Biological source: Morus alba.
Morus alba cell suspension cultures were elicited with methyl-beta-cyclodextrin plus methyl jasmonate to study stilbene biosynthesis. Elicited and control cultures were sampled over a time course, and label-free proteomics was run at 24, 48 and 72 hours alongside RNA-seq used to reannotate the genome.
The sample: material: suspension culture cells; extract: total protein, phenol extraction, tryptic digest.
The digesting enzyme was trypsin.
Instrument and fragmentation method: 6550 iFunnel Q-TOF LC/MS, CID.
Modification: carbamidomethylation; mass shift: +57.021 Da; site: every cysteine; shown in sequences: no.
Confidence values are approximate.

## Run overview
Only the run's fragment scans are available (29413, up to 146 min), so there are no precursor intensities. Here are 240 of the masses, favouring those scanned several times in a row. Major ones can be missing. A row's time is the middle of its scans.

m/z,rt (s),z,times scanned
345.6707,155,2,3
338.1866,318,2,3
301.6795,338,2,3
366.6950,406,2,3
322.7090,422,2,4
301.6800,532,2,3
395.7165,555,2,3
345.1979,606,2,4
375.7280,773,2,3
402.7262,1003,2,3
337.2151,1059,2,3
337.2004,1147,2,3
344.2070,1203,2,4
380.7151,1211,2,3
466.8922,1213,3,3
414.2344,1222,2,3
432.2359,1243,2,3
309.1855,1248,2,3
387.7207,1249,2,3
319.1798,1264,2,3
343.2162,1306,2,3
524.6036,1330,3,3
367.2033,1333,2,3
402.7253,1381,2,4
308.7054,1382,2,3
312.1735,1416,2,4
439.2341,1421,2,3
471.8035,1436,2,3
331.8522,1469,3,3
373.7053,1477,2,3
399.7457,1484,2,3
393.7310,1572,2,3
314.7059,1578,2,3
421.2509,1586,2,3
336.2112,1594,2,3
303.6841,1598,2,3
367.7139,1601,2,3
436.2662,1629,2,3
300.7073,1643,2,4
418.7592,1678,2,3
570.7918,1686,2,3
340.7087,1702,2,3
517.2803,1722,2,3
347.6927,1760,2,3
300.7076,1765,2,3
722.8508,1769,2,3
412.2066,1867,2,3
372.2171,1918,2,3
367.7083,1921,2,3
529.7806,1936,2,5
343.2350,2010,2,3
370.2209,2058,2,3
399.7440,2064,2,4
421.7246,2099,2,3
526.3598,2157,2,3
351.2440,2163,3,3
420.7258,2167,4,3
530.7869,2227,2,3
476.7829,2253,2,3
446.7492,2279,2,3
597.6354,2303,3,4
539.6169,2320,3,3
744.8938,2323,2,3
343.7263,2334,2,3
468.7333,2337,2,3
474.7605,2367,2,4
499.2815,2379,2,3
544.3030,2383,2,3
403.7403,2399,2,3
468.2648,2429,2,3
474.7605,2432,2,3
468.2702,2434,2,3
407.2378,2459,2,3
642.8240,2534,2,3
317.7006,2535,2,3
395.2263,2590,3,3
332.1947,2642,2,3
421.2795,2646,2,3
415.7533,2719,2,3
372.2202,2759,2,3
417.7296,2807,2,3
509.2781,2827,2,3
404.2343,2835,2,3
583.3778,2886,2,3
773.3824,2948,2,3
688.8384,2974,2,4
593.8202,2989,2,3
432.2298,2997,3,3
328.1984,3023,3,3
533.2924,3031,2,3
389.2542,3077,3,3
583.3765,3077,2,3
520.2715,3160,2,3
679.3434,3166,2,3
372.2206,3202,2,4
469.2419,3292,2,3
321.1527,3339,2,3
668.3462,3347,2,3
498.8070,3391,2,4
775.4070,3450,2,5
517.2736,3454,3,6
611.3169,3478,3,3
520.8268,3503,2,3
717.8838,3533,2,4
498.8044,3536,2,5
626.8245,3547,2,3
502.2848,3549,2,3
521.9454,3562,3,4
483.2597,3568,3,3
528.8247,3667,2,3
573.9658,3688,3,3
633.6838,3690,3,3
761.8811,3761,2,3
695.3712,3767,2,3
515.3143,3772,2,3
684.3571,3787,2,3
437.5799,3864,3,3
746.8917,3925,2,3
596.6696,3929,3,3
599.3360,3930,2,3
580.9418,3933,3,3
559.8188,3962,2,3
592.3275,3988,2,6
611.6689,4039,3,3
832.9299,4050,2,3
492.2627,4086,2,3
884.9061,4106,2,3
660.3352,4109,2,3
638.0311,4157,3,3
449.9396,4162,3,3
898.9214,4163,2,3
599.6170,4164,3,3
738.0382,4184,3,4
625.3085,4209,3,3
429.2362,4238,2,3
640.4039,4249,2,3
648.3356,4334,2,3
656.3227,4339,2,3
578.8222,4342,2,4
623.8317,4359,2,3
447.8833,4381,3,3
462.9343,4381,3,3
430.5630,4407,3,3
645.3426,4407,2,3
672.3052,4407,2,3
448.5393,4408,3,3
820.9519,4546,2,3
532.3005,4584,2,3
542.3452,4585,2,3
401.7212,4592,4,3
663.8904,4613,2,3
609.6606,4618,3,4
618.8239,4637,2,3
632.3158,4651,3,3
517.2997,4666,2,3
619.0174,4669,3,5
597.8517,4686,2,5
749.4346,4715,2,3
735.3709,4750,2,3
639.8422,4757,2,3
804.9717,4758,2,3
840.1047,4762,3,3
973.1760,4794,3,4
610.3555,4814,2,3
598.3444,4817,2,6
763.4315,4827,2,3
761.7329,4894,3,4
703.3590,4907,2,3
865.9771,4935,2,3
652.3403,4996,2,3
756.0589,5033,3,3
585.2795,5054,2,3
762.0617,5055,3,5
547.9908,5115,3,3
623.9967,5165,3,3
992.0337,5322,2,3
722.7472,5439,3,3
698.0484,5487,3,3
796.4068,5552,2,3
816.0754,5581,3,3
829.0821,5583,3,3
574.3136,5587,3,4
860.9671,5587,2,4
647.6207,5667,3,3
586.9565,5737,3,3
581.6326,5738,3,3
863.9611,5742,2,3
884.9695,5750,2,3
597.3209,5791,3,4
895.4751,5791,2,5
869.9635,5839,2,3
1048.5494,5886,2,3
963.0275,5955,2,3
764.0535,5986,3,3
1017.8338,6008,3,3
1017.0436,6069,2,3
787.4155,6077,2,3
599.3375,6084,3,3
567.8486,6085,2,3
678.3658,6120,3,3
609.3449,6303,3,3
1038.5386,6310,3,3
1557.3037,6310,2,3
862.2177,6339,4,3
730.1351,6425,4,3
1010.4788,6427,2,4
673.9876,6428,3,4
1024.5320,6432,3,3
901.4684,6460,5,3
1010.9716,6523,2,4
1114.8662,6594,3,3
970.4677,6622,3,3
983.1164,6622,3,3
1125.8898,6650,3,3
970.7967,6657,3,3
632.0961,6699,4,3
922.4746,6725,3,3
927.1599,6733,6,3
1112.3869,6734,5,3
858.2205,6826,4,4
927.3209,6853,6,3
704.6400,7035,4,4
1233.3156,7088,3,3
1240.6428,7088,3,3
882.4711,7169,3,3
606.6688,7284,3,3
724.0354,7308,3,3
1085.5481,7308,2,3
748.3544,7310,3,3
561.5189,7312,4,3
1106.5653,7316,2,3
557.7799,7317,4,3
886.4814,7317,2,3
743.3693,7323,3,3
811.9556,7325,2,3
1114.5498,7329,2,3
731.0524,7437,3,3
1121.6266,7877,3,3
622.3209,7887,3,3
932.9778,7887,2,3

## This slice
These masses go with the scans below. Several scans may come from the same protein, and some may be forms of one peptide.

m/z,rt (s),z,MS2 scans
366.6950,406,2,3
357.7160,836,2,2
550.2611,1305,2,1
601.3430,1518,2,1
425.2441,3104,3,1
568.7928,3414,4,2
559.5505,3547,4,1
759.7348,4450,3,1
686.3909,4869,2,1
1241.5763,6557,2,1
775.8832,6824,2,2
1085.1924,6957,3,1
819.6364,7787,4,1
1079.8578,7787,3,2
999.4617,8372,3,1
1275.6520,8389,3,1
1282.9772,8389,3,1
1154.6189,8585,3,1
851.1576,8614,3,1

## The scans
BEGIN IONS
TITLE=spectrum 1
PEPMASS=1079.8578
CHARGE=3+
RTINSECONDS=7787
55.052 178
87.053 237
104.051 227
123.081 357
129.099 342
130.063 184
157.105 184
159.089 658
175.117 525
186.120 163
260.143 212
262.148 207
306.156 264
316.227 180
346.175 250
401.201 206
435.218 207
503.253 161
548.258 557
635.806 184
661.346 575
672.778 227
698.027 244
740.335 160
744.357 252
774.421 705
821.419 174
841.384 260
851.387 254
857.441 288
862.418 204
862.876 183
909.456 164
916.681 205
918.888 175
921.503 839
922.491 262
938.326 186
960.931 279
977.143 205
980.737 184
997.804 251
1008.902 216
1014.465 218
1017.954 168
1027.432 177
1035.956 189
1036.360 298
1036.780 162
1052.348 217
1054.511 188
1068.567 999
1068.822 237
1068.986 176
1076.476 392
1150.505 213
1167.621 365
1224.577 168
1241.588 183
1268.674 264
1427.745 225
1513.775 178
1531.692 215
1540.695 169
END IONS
Assigned peaks: 1068.567 y8, 921.503 y7, 774.421 y6, 159.089 Imm-W, 661.346 y5, 548.258 y4, 175.117 y1, 1076.476 b19-H2O++, 1167.621 y9, 857.441 b7, 1268.674 y10, 306.156 y2, 87.053 Imm-N, 104.051 Imm-M, 1150.505 b20-NH3++, 1035.956 b18++, 1054.511 y18++, 1241.588 b10-H2O, 862.876 b14++, 1513.775 y13, 1027.432 b18-NH3++, 740.335 b12++
Ranked matches:
#1 LKDTWNVWSEYGNMSSATVFFILNQMR	99%

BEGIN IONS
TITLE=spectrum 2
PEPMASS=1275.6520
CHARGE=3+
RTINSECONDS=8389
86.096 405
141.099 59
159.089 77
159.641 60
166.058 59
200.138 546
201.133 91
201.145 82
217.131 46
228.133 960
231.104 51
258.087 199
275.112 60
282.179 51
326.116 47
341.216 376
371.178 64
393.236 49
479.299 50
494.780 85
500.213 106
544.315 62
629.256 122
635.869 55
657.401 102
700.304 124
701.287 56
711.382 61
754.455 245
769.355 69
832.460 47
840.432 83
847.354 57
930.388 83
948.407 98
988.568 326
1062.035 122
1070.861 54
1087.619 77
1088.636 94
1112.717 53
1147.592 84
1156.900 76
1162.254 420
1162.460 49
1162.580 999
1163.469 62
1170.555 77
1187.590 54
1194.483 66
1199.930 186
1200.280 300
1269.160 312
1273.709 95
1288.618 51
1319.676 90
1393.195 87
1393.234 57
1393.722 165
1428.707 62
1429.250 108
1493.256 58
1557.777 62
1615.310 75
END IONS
Assigned peaks: 228.133 b2, 200.138 a2, 86.096 Imm-L/I, 341.216 b3, 988.568 y10, 1269.160 y23++, 754.455 y8, 258.087 int(PC), 1199.930 y32+++, 629.256 int(PCLEE), 1062.035 y19++, 500.213 int(PCLE), 657.401 y7, 1273.709 y12, 1319.676 y24++, 494.780 y10++, 840.432 b7, 201.145 y3++, 1087.619 y11, 1170.555 b10-NH3, 1557.777 y28++, 544.315 y11++, 1428.707 y26++, 711.382 b6, 1493.256 y27++, 1393.234 y25++, 1187.590 b10, 1288.618 b11
Ranked matches:
#1 NILPCLEEAFTPFGISDWNSLFWVPHPGGAAILR	90%

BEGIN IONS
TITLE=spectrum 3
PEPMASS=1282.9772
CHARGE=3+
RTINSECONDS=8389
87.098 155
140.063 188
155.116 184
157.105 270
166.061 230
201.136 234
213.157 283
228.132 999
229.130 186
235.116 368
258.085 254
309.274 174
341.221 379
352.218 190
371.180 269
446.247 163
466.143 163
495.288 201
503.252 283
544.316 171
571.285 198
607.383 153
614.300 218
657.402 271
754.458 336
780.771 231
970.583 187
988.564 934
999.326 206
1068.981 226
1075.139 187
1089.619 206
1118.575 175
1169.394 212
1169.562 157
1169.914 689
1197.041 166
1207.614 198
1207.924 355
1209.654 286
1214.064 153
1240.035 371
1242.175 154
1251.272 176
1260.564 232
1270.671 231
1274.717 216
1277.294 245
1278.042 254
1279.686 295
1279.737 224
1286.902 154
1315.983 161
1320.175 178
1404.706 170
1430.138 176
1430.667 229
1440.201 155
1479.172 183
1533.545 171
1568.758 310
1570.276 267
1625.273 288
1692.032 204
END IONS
Assigned peaks: 228.132 b2, 988.564 y10, 341.221 b3, 754.458 y8, 1568.758 y28++, 657.402 y7, 1277.294 prec-NH3+++, 544.316 y11++, 1169.562 b10-H2O
Ranked matches:
#1 NILPCLEEAFTPFGISDWNSLFWVPHPGGAAILR with a sodium ion in place of a proton (+21.982 Da) (unlocalised)	40%

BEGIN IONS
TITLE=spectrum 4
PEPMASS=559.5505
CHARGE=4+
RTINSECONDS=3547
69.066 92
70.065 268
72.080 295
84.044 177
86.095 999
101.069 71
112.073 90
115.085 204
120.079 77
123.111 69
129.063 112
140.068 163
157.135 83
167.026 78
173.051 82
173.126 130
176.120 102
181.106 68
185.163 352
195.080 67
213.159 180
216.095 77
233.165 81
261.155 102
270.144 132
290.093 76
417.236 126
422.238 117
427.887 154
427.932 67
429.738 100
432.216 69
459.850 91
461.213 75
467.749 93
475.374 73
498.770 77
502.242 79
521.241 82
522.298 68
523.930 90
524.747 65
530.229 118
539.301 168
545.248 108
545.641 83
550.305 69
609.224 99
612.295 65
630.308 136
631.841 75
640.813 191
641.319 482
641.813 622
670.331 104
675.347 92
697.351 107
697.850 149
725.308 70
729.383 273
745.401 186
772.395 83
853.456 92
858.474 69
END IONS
Assigned peaks: 86.095 Imm-L/I, 185.163 a2, 72.080 Imm-V, 729.383 b7, 70.065 Imm-P, 640.813 y12++, 745.401 y14-NH3++, 213.159 b2, 84.044 Imm-E-H2O, 539.301 y5, 697.850 y13++ isotope, 630.308 b6, 697.351 y13++, 853.456 y8, 502.242 b5, 101.069 Imm-Q, 858.474 y16-H2O++, 612.295 b6-H2O
Ranked matches:
#1 LVSN[Deamidated]SQVILPNSENTVGGHLR	65%
#2 LVSNSQ[Deamidated]VILPNSENTVGGHLR	20%
These differ only in where the modification sits.

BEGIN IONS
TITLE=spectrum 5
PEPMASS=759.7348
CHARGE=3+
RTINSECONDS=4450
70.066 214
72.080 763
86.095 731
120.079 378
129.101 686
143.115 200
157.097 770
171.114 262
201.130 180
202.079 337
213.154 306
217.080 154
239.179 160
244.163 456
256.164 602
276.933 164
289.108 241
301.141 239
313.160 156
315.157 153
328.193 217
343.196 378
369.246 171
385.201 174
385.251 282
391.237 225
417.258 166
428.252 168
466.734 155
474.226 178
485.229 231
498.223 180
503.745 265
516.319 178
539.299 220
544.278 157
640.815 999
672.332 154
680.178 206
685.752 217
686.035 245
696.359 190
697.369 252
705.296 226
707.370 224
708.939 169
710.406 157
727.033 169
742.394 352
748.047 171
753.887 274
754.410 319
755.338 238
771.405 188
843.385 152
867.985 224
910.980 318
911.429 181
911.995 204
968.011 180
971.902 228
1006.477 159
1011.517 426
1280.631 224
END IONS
Assigned peaks: 640.815 y12++, 157.097 b1, 72.080 Imm-V, 86.095 Imm-L/I, 129.101 a1, 256.164 b2, 1011.517 y19++, 343.196 b3, 910.980 y17++, 697.369 y13++, 1280.631 y12, 539.299 y5, 70.066 Imm-P, 771.405 b7, 968.011 y18++, 428.252 int(SQVI), 544.278 b5, 672.332 b6, 217.080 int(SE)
Ranked matches:
#1 [Carbamyl]-LVSNSQVILPNSENTVGGHLR	90%

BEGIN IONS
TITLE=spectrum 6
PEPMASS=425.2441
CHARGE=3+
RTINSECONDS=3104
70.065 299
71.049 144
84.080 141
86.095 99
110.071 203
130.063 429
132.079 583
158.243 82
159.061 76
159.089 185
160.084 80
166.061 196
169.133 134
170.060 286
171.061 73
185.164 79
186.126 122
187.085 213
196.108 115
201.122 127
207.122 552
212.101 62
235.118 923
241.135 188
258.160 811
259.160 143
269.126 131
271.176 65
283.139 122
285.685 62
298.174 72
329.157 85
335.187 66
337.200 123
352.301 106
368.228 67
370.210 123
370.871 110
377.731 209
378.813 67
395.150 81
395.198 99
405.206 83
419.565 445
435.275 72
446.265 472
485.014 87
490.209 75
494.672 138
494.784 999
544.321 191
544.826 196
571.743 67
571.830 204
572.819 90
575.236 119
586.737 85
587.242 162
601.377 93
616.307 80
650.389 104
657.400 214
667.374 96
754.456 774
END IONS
Against scan 2, this peptide measures about 2551.22 Da lighter. Shared peaks include scan 2's y7, y8, y10++ and y11++.
Assigned peaks: 494.784 y10++, 258.160 a2, 754.456 y8, 446.265 y9++, 419.565 prec-NH3+++, 70.065 Imm-P, 657.400 y7, 377.731 y8++, 110.071 Imm-H, 544.826 y11++ isotope, 544.321 y11++, 159.089 Imm-W, 283.139 int(PGGA), 86.095 Imm-L/I, 271.176 y2-NH3, 212.101 int(PGG)
Ranked matches:
#1 WVPHPGGAAILR	90%

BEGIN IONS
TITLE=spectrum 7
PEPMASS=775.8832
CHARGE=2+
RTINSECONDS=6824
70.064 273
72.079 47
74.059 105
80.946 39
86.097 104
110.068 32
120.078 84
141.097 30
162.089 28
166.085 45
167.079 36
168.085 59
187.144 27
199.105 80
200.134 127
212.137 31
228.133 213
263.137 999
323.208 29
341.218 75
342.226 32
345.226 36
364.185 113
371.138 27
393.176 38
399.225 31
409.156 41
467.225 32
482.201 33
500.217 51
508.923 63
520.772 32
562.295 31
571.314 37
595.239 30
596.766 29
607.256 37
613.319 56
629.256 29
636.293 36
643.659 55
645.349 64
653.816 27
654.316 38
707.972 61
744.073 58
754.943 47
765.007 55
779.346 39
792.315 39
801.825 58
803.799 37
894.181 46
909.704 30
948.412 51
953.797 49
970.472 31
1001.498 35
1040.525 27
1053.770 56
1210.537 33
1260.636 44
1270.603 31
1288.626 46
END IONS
Compared with scan 2, the neutral mass is about 2274.18 Da lighter. Shared peaks include that scan's b2, b3 and b11.
Assigned peaks: 263.137 y2, 70.064 Imm-P, 228.133 b2, 364.185 y3, 74.059 Imm-T, 86.097 Imm-L/I, 120.078 Imm-F, 199.105 int(TP), 341.218 b3, 500.217 int(PCLE), 1288.626 b11, 166.085 y1, 1210.537 y10, 1270.603 b11-H2O, 323.208 b3-H2O, 629.256 int(PCLEE)
Ranked matches:
#1 NILPCLEEAFTPF	99%

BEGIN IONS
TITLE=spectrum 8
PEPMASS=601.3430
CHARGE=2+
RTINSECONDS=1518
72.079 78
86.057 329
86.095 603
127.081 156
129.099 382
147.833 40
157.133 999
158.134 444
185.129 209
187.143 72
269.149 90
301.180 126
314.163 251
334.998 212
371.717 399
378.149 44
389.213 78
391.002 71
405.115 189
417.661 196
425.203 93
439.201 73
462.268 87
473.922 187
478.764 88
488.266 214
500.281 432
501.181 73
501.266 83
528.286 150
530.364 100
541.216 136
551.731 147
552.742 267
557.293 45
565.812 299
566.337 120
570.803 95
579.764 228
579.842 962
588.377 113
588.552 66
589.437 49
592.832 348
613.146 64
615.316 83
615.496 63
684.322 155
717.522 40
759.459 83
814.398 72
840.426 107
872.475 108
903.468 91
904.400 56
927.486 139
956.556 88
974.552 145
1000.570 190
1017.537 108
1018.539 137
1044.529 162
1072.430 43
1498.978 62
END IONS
Assigned peaks: 86.095 Imm-L/I, 592.832 prec-NH3++, 528.286 b9++, 974.552 y8, 927.486 b8, 588.377 y5, 956.556 y8-H2O, 814.398 b7
Ranked matches:
#1 [Carbamyl]-AIEEKAELKK	30%

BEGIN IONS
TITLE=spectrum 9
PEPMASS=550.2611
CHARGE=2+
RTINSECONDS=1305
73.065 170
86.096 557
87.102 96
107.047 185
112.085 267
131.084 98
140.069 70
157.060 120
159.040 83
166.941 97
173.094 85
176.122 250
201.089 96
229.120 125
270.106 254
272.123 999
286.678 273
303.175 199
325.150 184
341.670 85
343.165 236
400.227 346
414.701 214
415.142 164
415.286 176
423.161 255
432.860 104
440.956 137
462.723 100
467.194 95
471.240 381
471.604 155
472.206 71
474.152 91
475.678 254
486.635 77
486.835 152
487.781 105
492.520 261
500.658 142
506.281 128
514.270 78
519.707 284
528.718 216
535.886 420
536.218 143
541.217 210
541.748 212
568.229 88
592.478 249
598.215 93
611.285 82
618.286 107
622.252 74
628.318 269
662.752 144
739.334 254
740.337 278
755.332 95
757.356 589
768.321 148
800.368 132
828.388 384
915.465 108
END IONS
Assigned peaks: 272.123 b2, 757.356 y7, 86.096 Imm-L/I, 828.388 y8, 471.240 y9++, 400.227 y4, 740.337 y7-NH3, 628.318 y6, 112.085 Imm-R-NH3, 739.334 y7-H2O, 343.165 b3, 414.701 y8++, 541.748 prec-NH3++, 303.175 y3, 325.150 b3-H2O, 462.723 y9-NH3++, 568.229 b5-H2O, 159.040 b1, 611.285 y6-NH3, 514.270 y5, 472.206 b4
Ranked matches:
#1 [Carbamyl]-DLAENNPGAR	85%

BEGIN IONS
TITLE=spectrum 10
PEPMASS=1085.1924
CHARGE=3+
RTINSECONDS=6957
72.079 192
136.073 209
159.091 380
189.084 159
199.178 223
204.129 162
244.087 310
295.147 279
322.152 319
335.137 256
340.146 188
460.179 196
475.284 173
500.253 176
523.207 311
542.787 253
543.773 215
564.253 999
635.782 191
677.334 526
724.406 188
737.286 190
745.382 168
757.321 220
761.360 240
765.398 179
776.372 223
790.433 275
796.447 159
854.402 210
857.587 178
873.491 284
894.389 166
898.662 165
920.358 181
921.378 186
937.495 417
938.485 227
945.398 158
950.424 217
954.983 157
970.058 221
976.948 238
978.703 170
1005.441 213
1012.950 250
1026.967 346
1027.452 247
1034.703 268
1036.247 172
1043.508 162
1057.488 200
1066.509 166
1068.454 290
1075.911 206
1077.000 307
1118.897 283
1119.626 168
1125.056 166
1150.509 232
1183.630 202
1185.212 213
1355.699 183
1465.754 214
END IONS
Compared with scan 1, this peptide measures about 16.00 Da heavier. Shifted by that mass: scan 1's y2 to 322.152, y4 to 564.253, y5 to 677.334, y6 to 790.433, y7 to 937.495.
Assigned peaks: 564.253 y4, 677.334 y5, 937.495 y7, 159.091 Imm-W, 1026.967 b18-H2O++, 322.152 y2, 1077.000 b19-NH3++, 873.491 y7-CH4SO, 790.433 y6, 335.137 int(YGN), 542.787 y8++, 1027.452 b18-NH3++, 1150.509 b20-NH3++, 136.073 Imm-Y, 1183.630 y9, 72.079 Imm-V, 1355.699 y11, 765.398 y13++, 1119.626 y9-CH4SO
Ranked matches:
#1 LKDTWNVWSEYGNMSSATVFFILNQM[Oxidation]R	90%

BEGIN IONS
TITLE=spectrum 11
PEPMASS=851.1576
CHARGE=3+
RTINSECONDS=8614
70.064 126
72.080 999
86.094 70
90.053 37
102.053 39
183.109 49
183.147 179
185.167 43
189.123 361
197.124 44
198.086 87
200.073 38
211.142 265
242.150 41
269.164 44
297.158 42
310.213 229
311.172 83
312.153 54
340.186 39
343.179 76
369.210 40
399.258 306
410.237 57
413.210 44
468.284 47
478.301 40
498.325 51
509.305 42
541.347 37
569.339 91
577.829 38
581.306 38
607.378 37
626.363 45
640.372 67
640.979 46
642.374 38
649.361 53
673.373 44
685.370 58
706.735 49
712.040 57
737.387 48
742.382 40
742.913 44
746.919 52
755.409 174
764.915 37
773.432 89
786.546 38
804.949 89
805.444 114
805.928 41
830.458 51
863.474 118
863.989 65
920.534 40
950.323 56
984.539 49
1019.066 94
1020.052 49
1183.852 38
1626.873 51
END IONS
Assigned peaks: 72.080 Imm-V, 189.123 y2, 399.258 y4, 211.142 int(PI), 310.213 int(VPI), 183.147 int(PI-CO), 70.064 Imm-P, 569.339 b5, 773.432 b7, 343.179 b3, 86.094 Imm-L/I, 498.325 y5, 1626.873 b16, 830.458 b8, 984.539 b10, 626.363 b6, 242.150 int(LQ), 369.210 int(PGLT), 541.347 a5
Ranked matches:
#1 WGVLLGFGPGLTVETVVLQSVPIVA	90%

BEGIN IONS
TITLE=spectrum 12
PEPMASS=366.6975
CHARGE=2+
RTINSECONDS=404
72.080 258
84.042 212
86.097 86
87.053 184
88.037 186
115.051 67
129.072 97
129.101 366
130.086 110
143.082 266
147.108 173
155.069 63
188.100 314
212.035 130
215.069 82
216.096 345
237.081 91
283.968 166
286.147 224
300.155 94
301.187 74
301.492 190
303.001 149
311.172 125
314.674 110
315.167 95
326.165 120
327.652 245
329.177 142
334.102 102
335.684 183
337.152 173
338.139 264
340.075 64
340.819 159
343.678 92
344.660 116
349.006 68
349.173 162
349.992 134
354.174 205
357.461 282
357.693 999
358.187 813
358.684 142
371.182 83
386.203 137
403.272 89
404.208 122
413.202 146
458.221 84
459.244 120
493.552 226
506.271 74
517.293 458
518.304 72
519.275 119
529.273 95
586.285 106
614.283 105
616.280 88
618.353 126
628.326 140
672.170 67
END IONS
Assigned peaks: 357.693 prec-H2O++, 358.187 prec-NH3++, 517.293 y5, 129.101 y1-H2O, 216.096 b2, 188.100 a2, 84.042 Imm-E-H2O, 87.053 a1, 329.177 b3, 386.203 y4-H2O, 618.353 y6, 311.172 b3-H2O, 404.208 y4, 130.086 y1-NH3, 586.285 b6, 300.155 int(LEG), 86.097 Imm-L/I, 458.221 b4, 301.187 a3
Ranked matches:
#1 NTLEGAK	98%

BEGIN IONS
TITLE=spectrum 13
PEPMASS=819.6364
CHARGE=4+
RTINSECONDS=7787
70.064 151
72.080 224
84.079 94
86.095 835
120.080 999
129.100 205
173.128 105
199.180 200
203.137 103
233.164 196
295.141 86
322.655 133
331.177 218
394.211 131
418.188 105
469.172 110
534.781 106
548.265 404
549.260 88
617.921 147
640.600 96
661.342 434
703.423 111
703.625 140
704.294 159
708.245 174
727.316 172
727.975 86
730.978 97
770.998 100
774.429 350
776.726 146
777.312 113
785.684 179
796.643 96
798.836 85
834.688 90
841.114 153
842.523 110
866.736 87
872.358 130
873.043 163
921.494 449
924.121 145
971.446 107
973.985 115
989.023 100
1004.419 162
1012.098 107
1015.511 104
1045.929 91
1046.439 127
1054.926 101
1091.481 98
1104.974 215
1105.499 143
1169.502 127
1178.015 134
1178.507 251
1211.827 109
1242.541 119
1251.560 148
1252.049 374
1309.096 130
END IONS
Assigned peaks: 120.080 Imm-F, 86.095 Imm-L/I, 921.494 y7, 661.342 y5, 548.265 y4, 774.429 y6, 1178.507 b20++ isotope, 72.080 Imm-V, 331.177 y5++, 1004.419 b17++, 1251.560 b21++, 1178.015 b20++, 394.211 int(VFF), 1046.439 b18-NH3++, 1169.502 b20-NH3++, 1242.541 b21-H2O++, 534.781 y8++, 1054.926 b18++, 84.079 Imm-K-NH3, 1045.929 b18-H2O++
Ranked matches:
#1 LKDTWNVWSEYGNMSSATVFFILNQMR, carrying a potassium ion in place of a proton (+37.956 Da) at an undetermined site	40%

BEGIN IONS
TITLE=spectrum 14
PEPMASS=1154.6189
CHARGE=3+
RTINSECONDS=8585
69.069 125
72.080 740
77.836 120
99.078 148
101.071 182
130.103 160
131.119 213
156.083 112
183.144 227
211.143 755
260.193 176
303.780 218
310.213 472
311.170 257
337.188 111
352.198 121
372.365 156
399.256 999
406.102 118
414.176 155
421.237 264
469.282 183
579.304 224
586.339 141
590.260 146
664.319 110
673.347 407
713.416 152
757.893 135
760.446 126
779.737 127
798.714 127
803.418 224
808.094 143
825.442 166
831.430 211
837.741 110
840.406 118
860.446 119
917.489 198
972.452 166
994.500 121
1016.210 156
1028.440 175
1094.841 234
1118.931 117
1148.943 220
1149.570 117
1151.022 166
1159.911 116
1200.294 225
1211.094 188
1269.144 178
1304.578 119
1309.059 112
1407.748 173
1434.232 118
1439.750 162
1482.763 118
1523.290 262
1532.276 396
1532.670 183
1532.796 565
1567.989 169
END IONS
Assigned peaks: 399.256 y4, 72.080 Imm-V, 310.213 int(VPI), 1523.290 b30-H2O++, 1148.943 prec-NH3+++, 831.430 b16++, 1211.094 b24-NH3++, 101.071 Imm-Q, 1269.144 b25++, 1439.750 b14-H2O, 713.416 y7, 757.893 b15++, 1482.763 b29++
Ranked matches:
#1 KSTTGDGLEWGVLLGFGPGLTVETVVLQSVPIVA + a sodium ion in place of a proton (+21.982 Da) (site open)	40%

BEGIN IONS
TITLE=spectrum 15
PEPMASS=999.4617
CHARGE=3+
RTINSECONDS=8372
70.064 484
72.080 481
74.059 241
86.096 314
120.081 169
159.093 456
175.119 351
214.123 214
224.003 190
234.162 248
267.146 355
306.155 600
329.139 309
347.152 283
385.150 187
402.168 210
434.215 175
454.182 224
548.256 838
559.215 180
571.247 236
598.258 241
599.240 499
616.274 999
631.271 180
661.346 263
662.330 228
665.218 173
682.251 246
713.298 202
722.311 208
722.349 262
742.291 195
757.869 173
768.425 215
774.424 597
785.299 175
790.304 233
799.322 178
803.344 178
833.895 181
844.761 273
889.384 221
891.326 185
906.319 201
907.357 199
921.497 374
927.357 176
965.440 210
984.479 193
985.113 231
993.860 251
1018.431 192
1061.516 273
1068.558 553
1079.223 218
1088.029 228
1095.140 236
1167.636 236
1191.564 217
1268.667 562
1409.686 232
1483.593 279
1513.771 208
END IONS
Compared with scan 1, this peptide measures about 241.19 Da lighter. The peaks in common include scan 1's y4, y5, y6, y7, y8, y9, y10 and y13.
Assigned peaks: 616.274 b5, 548.256 y4, 306.155 y2, 774.424 y6, 1268.667 y10, 1068.558 y8, 599.240 b5-NH3, 72.080 Imm-V, 159.093 Imm-W, 921.497 y7, 175.119 y1, 86.096 Imm-L/I, 1483.593 b12, 661.346 y5, 598.258 b5-H2O, 74.059 Imm-T, 1167.636 y9, 889.384 b7, 1513.771 y13, 1018.431 b8, 385.150 b3-H2O, 434.215 y3, 120.081 Imm-F
Ranked matches:
#1 DTWNVWSEYGNMSSATVFFILNQMR	99%

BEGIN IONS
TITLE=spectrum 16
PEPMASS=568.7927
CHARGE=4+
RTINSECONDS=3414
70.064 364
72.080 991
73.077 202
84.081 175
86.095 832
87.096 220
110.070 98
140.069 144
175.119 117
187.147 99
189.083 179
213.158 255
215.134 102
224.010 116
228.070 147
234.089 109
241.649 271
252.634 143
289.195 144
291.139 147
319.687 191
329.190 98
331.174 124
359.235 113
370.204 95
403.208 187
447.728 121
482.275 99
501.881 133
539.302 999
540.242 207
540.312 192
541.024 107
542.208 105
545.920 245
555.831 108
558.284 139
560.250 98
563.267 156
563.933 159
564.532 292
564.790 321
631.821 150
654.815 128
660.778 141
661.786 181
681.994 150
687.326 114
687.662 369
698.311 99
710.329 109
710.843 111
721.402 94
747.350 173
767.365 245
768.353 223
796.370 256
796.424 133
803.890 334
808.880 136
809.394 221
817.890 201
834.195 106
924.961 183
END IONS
Assigned peaks: 539.302 y5, 72.080 Imm-V, 86.095 Imm-L/I, 70.064 Imm-P, 564.532 prec-NH3++++, 241.649 y4++, 213.158 b2, 319.687 y6++, 175.119 y1, 687.326 y19+++, 482.275 y4, 110.070 Imm-H, 370.204 y7++, 721.402 y7-H2O
Ranked matches:
#1 LVSNSQVILPNSENTVGGHLR + a potassium ion in place of a proton (+37.956 Da) (site open)	40%

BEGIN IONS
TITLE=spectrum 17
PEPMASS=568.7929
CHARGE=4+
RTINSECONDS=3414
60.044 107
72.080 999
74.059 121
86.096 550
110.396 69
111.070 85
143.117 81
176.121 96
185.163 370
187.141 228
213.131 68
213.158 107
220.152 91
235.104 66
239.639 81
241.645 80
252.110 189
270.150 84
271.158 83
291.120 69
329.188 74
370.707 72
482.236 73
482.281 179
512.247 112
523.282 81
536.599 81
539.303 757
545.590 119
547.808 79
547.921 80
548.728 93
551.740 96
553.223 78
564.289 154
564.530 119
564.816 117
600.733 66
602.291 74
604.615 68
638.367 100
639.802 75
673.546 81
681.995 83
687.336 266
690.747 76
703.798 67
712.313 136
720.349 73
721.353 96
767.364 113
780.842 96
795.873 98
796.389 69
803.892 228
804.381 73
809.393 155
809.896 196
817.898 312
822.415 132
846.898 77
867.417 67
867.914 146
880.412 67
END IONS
Assigned peaks: 72.080 Imm-V, 539.303 y5, 86.096 Imm-L/I, 185.163 a2, 687.336 y19+++, 252.110 int(GGH), 482.281 y4, 564.289 prec-H2O++++, 822.415 y15++, 74.059 Imm-T, 564.530 prec-NH3++++, 60.044 Imm-S, 213.158 b2, 638.367 y6, 270.150 y5++, 241.645 y4++, 720.349 y20+++, 213.131 y3++
Ranked matches:
#1 LVSNSQVILPNSENTVGGHLR with a potassium ion in place of a proton (+37.956 Da) (unlocalised)	40%

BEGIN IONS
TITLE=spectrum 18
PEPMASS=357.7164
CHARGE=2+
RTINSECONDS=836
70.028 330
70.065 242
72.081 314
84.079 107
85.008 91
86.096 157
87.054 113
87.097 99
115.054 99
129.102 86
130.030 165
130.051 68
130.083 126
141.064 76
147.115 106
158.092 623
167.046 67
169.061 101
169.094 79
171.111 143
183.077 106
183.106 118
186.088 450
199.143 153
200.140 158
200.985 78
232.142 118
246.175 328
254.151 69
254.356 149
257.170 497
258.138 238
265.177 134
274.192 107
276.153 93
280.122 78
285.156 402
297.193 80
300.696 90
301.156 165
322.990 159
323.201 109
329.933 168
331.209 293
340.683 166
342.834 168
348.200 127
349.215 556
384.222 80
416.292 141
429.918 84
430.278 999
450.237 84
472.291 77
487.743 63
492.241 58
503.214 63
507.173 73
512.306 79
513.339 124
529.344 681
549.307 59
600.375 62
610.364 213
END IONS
Assigned peaks: 430.278 y4, 529.344 y5, 158.092 a2, 186.088 b2, 285.156 b3, 72.081 Imm-V, 331.209 y3, 265.177 y5++, 232.142 y2, 87.054 a1, 169.061 b2-NH3, 300.696 y6++, 384.222 b4, 600.375 y6
Ranked matches:
#1 NAVVVGR	95%

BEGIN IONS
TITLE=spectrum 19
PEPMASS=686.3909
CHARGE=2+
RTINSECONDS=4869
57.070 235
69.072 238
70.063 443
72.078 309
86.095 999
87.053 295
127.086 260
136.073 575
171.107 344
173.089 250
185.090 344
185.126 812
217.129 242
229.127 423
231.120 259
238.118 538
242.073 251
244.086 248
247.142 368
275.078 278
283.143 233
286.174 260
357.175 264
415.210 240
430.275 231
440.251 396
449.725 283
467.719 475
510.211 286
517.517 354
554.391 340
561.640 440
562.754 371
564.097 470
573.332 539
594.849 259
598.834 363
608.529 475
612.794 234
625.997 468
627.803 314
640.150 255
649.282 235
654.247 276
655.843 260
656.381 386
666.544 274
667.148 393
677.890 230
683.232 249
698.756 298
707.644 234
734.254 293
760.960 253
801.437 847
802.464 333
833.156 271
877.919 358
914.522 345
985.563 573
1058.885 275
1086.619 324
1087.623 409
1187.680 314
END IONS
Assigned peaks: 86.095 Imm-L/I, 801.437 y7, 185.126 b2, 985.563 y9, 573.332 y5, 229.127 y2-NH3, 1087.623 y10 isotope, 440.251 b5-H2O, 914.522 y8, 1086.619 y10, 72.078 Imm-V, 286.174 b3, 677.890 prec-NH3++
Ranked matches:
#1 IATTALDIIDVAR	90%

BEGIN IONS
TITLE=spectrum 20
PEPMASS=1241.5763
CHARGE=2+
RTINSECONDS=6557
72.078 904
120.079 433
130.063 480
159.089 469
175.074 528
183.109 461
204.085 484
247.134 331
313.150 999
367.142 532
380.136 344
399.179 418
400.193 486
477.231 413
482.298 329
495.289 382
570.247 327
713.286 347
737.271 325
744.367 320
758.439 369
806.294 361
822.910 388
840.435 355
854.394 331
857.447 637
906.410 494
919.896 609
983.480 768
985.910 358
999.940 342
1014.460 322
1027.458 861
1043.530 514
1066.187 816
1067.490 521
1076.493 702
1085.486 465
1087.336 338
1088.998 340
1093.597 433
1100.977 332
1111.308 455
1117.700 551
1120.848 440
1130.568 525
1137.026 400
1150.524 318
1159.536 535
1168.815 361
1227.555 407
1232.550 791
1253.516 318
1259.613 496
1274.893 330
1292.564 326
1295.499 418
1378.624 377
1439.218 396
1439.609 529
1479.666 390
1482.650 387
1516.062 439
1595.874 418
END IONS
Assigned peaks: 313.150 y2, 72.078 Imm-V, 1027.458 b18-NH3++, 1232.550 prec-H2O++, 1076.493 b19-H2O++, 857.447 b7, 1439.609 y13, 1130.568 b9, 1043.530 b8, 1259.613 b10, 906.410 b15++, 159.089 Imm-W, 1085.486 b19++, 120.079 Imm-F, 1479.666 b12, 840.435 b7-NH3, 854.394 b14-NH3++, 1150.524 b20-NH3++
Ranked matches:
#1 LKDTWNVWSEYGNMSSATVFF	75%

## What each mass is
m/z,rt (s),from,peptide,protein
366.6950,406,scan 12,NTLEGAK,Bifunctional protein FolD (W9R8B6)
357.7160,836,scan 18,NAVVVGR,Bifunctional protein FolD (W9R8B6)
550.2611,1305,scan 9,[Carbamyl]-DLAENNPGAR,CHS3
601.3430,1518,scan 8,[Carbamyl]-AIEEKAELKK (only a guess),"CHS3, if the peptide is right"
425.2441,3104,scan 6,WVPHPGGAAILR,CHS3
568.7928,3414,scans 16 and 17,"LVSNSQVILPNSENTVGGHLR plus a potassium ion in place of a proton (+37.956 Da), site not determined (only a guess)","CHS3, if the peptide is right"
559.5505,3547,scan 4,LVSN[Deamidated]SQVILPNSENTVGGHLR (site uncertain),CHS3
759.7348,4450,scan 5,[Carbamyl]-LVSNSQVILPNSENTVGGHLR,CHS3
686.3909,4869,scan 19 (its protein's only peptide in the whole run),IATTALDIIDVAR,Bifunctional 3-dehydroquinate dehydratase/shikimate dehydrogenase (W9RA22) (rests on one peptide)
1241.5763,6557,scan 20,LKDTWNVWSEYGNMSSATVFF (uncertain),"CHS3, if the peptide is right"
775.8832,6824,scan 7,NILPCLEEAFTPF,CHS3
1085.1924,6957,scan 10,LKDTWNVWSEYGNMSSATVFFILNQM[Oxidation]R,CHS3
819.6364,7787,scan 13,LKDTWNVWSEYGNMSSATVFFILNQMR with a potassium ion in place of a proton (+37.956 Da) (unlocalised) (only a guess),"CHS3, if the peptide is right"
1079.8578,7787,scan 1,LKDTWNVWSEYGNMSSATVFFILNQMR,CHS3
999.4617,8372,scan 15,DTWNVWSEYGNMSSATVFFILNQMR,CHS3
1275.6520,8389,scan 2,NILPCLEEAFTPFGISDWNSLFWVPHPGGAAILR,CHS3
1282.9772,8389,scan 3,NILPCLEEAFTPFGISDWNSLFWVPHPGGAAILR with a sodium ion in place of a proton (+21.982 Da) (unlocalised) (only a guess),"CHS3, if the peptide is right"
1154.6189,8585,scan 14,"KSTTGDGLEWGVLLGFGPGLTVETVVLQSVPIVA plus a sodium ion in place of a proton (+21.982 Da), site not determined (only a guess)","CHS3, if the peptide is right"
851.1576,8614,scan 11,WGVLLGFGPGLTVETVVLQSVPIVA,CHS3

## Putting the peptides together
- Scans 1, 2, 4, 5, 6, 7, 9, 10, 11 and 15: 8 peptides of Chalcone synthase 3 (CHS3, A0A0M3STX2, Morus alba). These scans cover residues 182-191, 247-267, 286-319, 332-358 and 375-399 of its 399 residues. Scans 3, 8, 13, 14, 16, 17 and 20 may belong here too.
- Scans 12 and 18: 2 peptides of Bifunctional protein FolD (L484_009083, W9R8B6, Morus notabilis). These scans cover residues 134-140 and 253-259 of its 264 residues.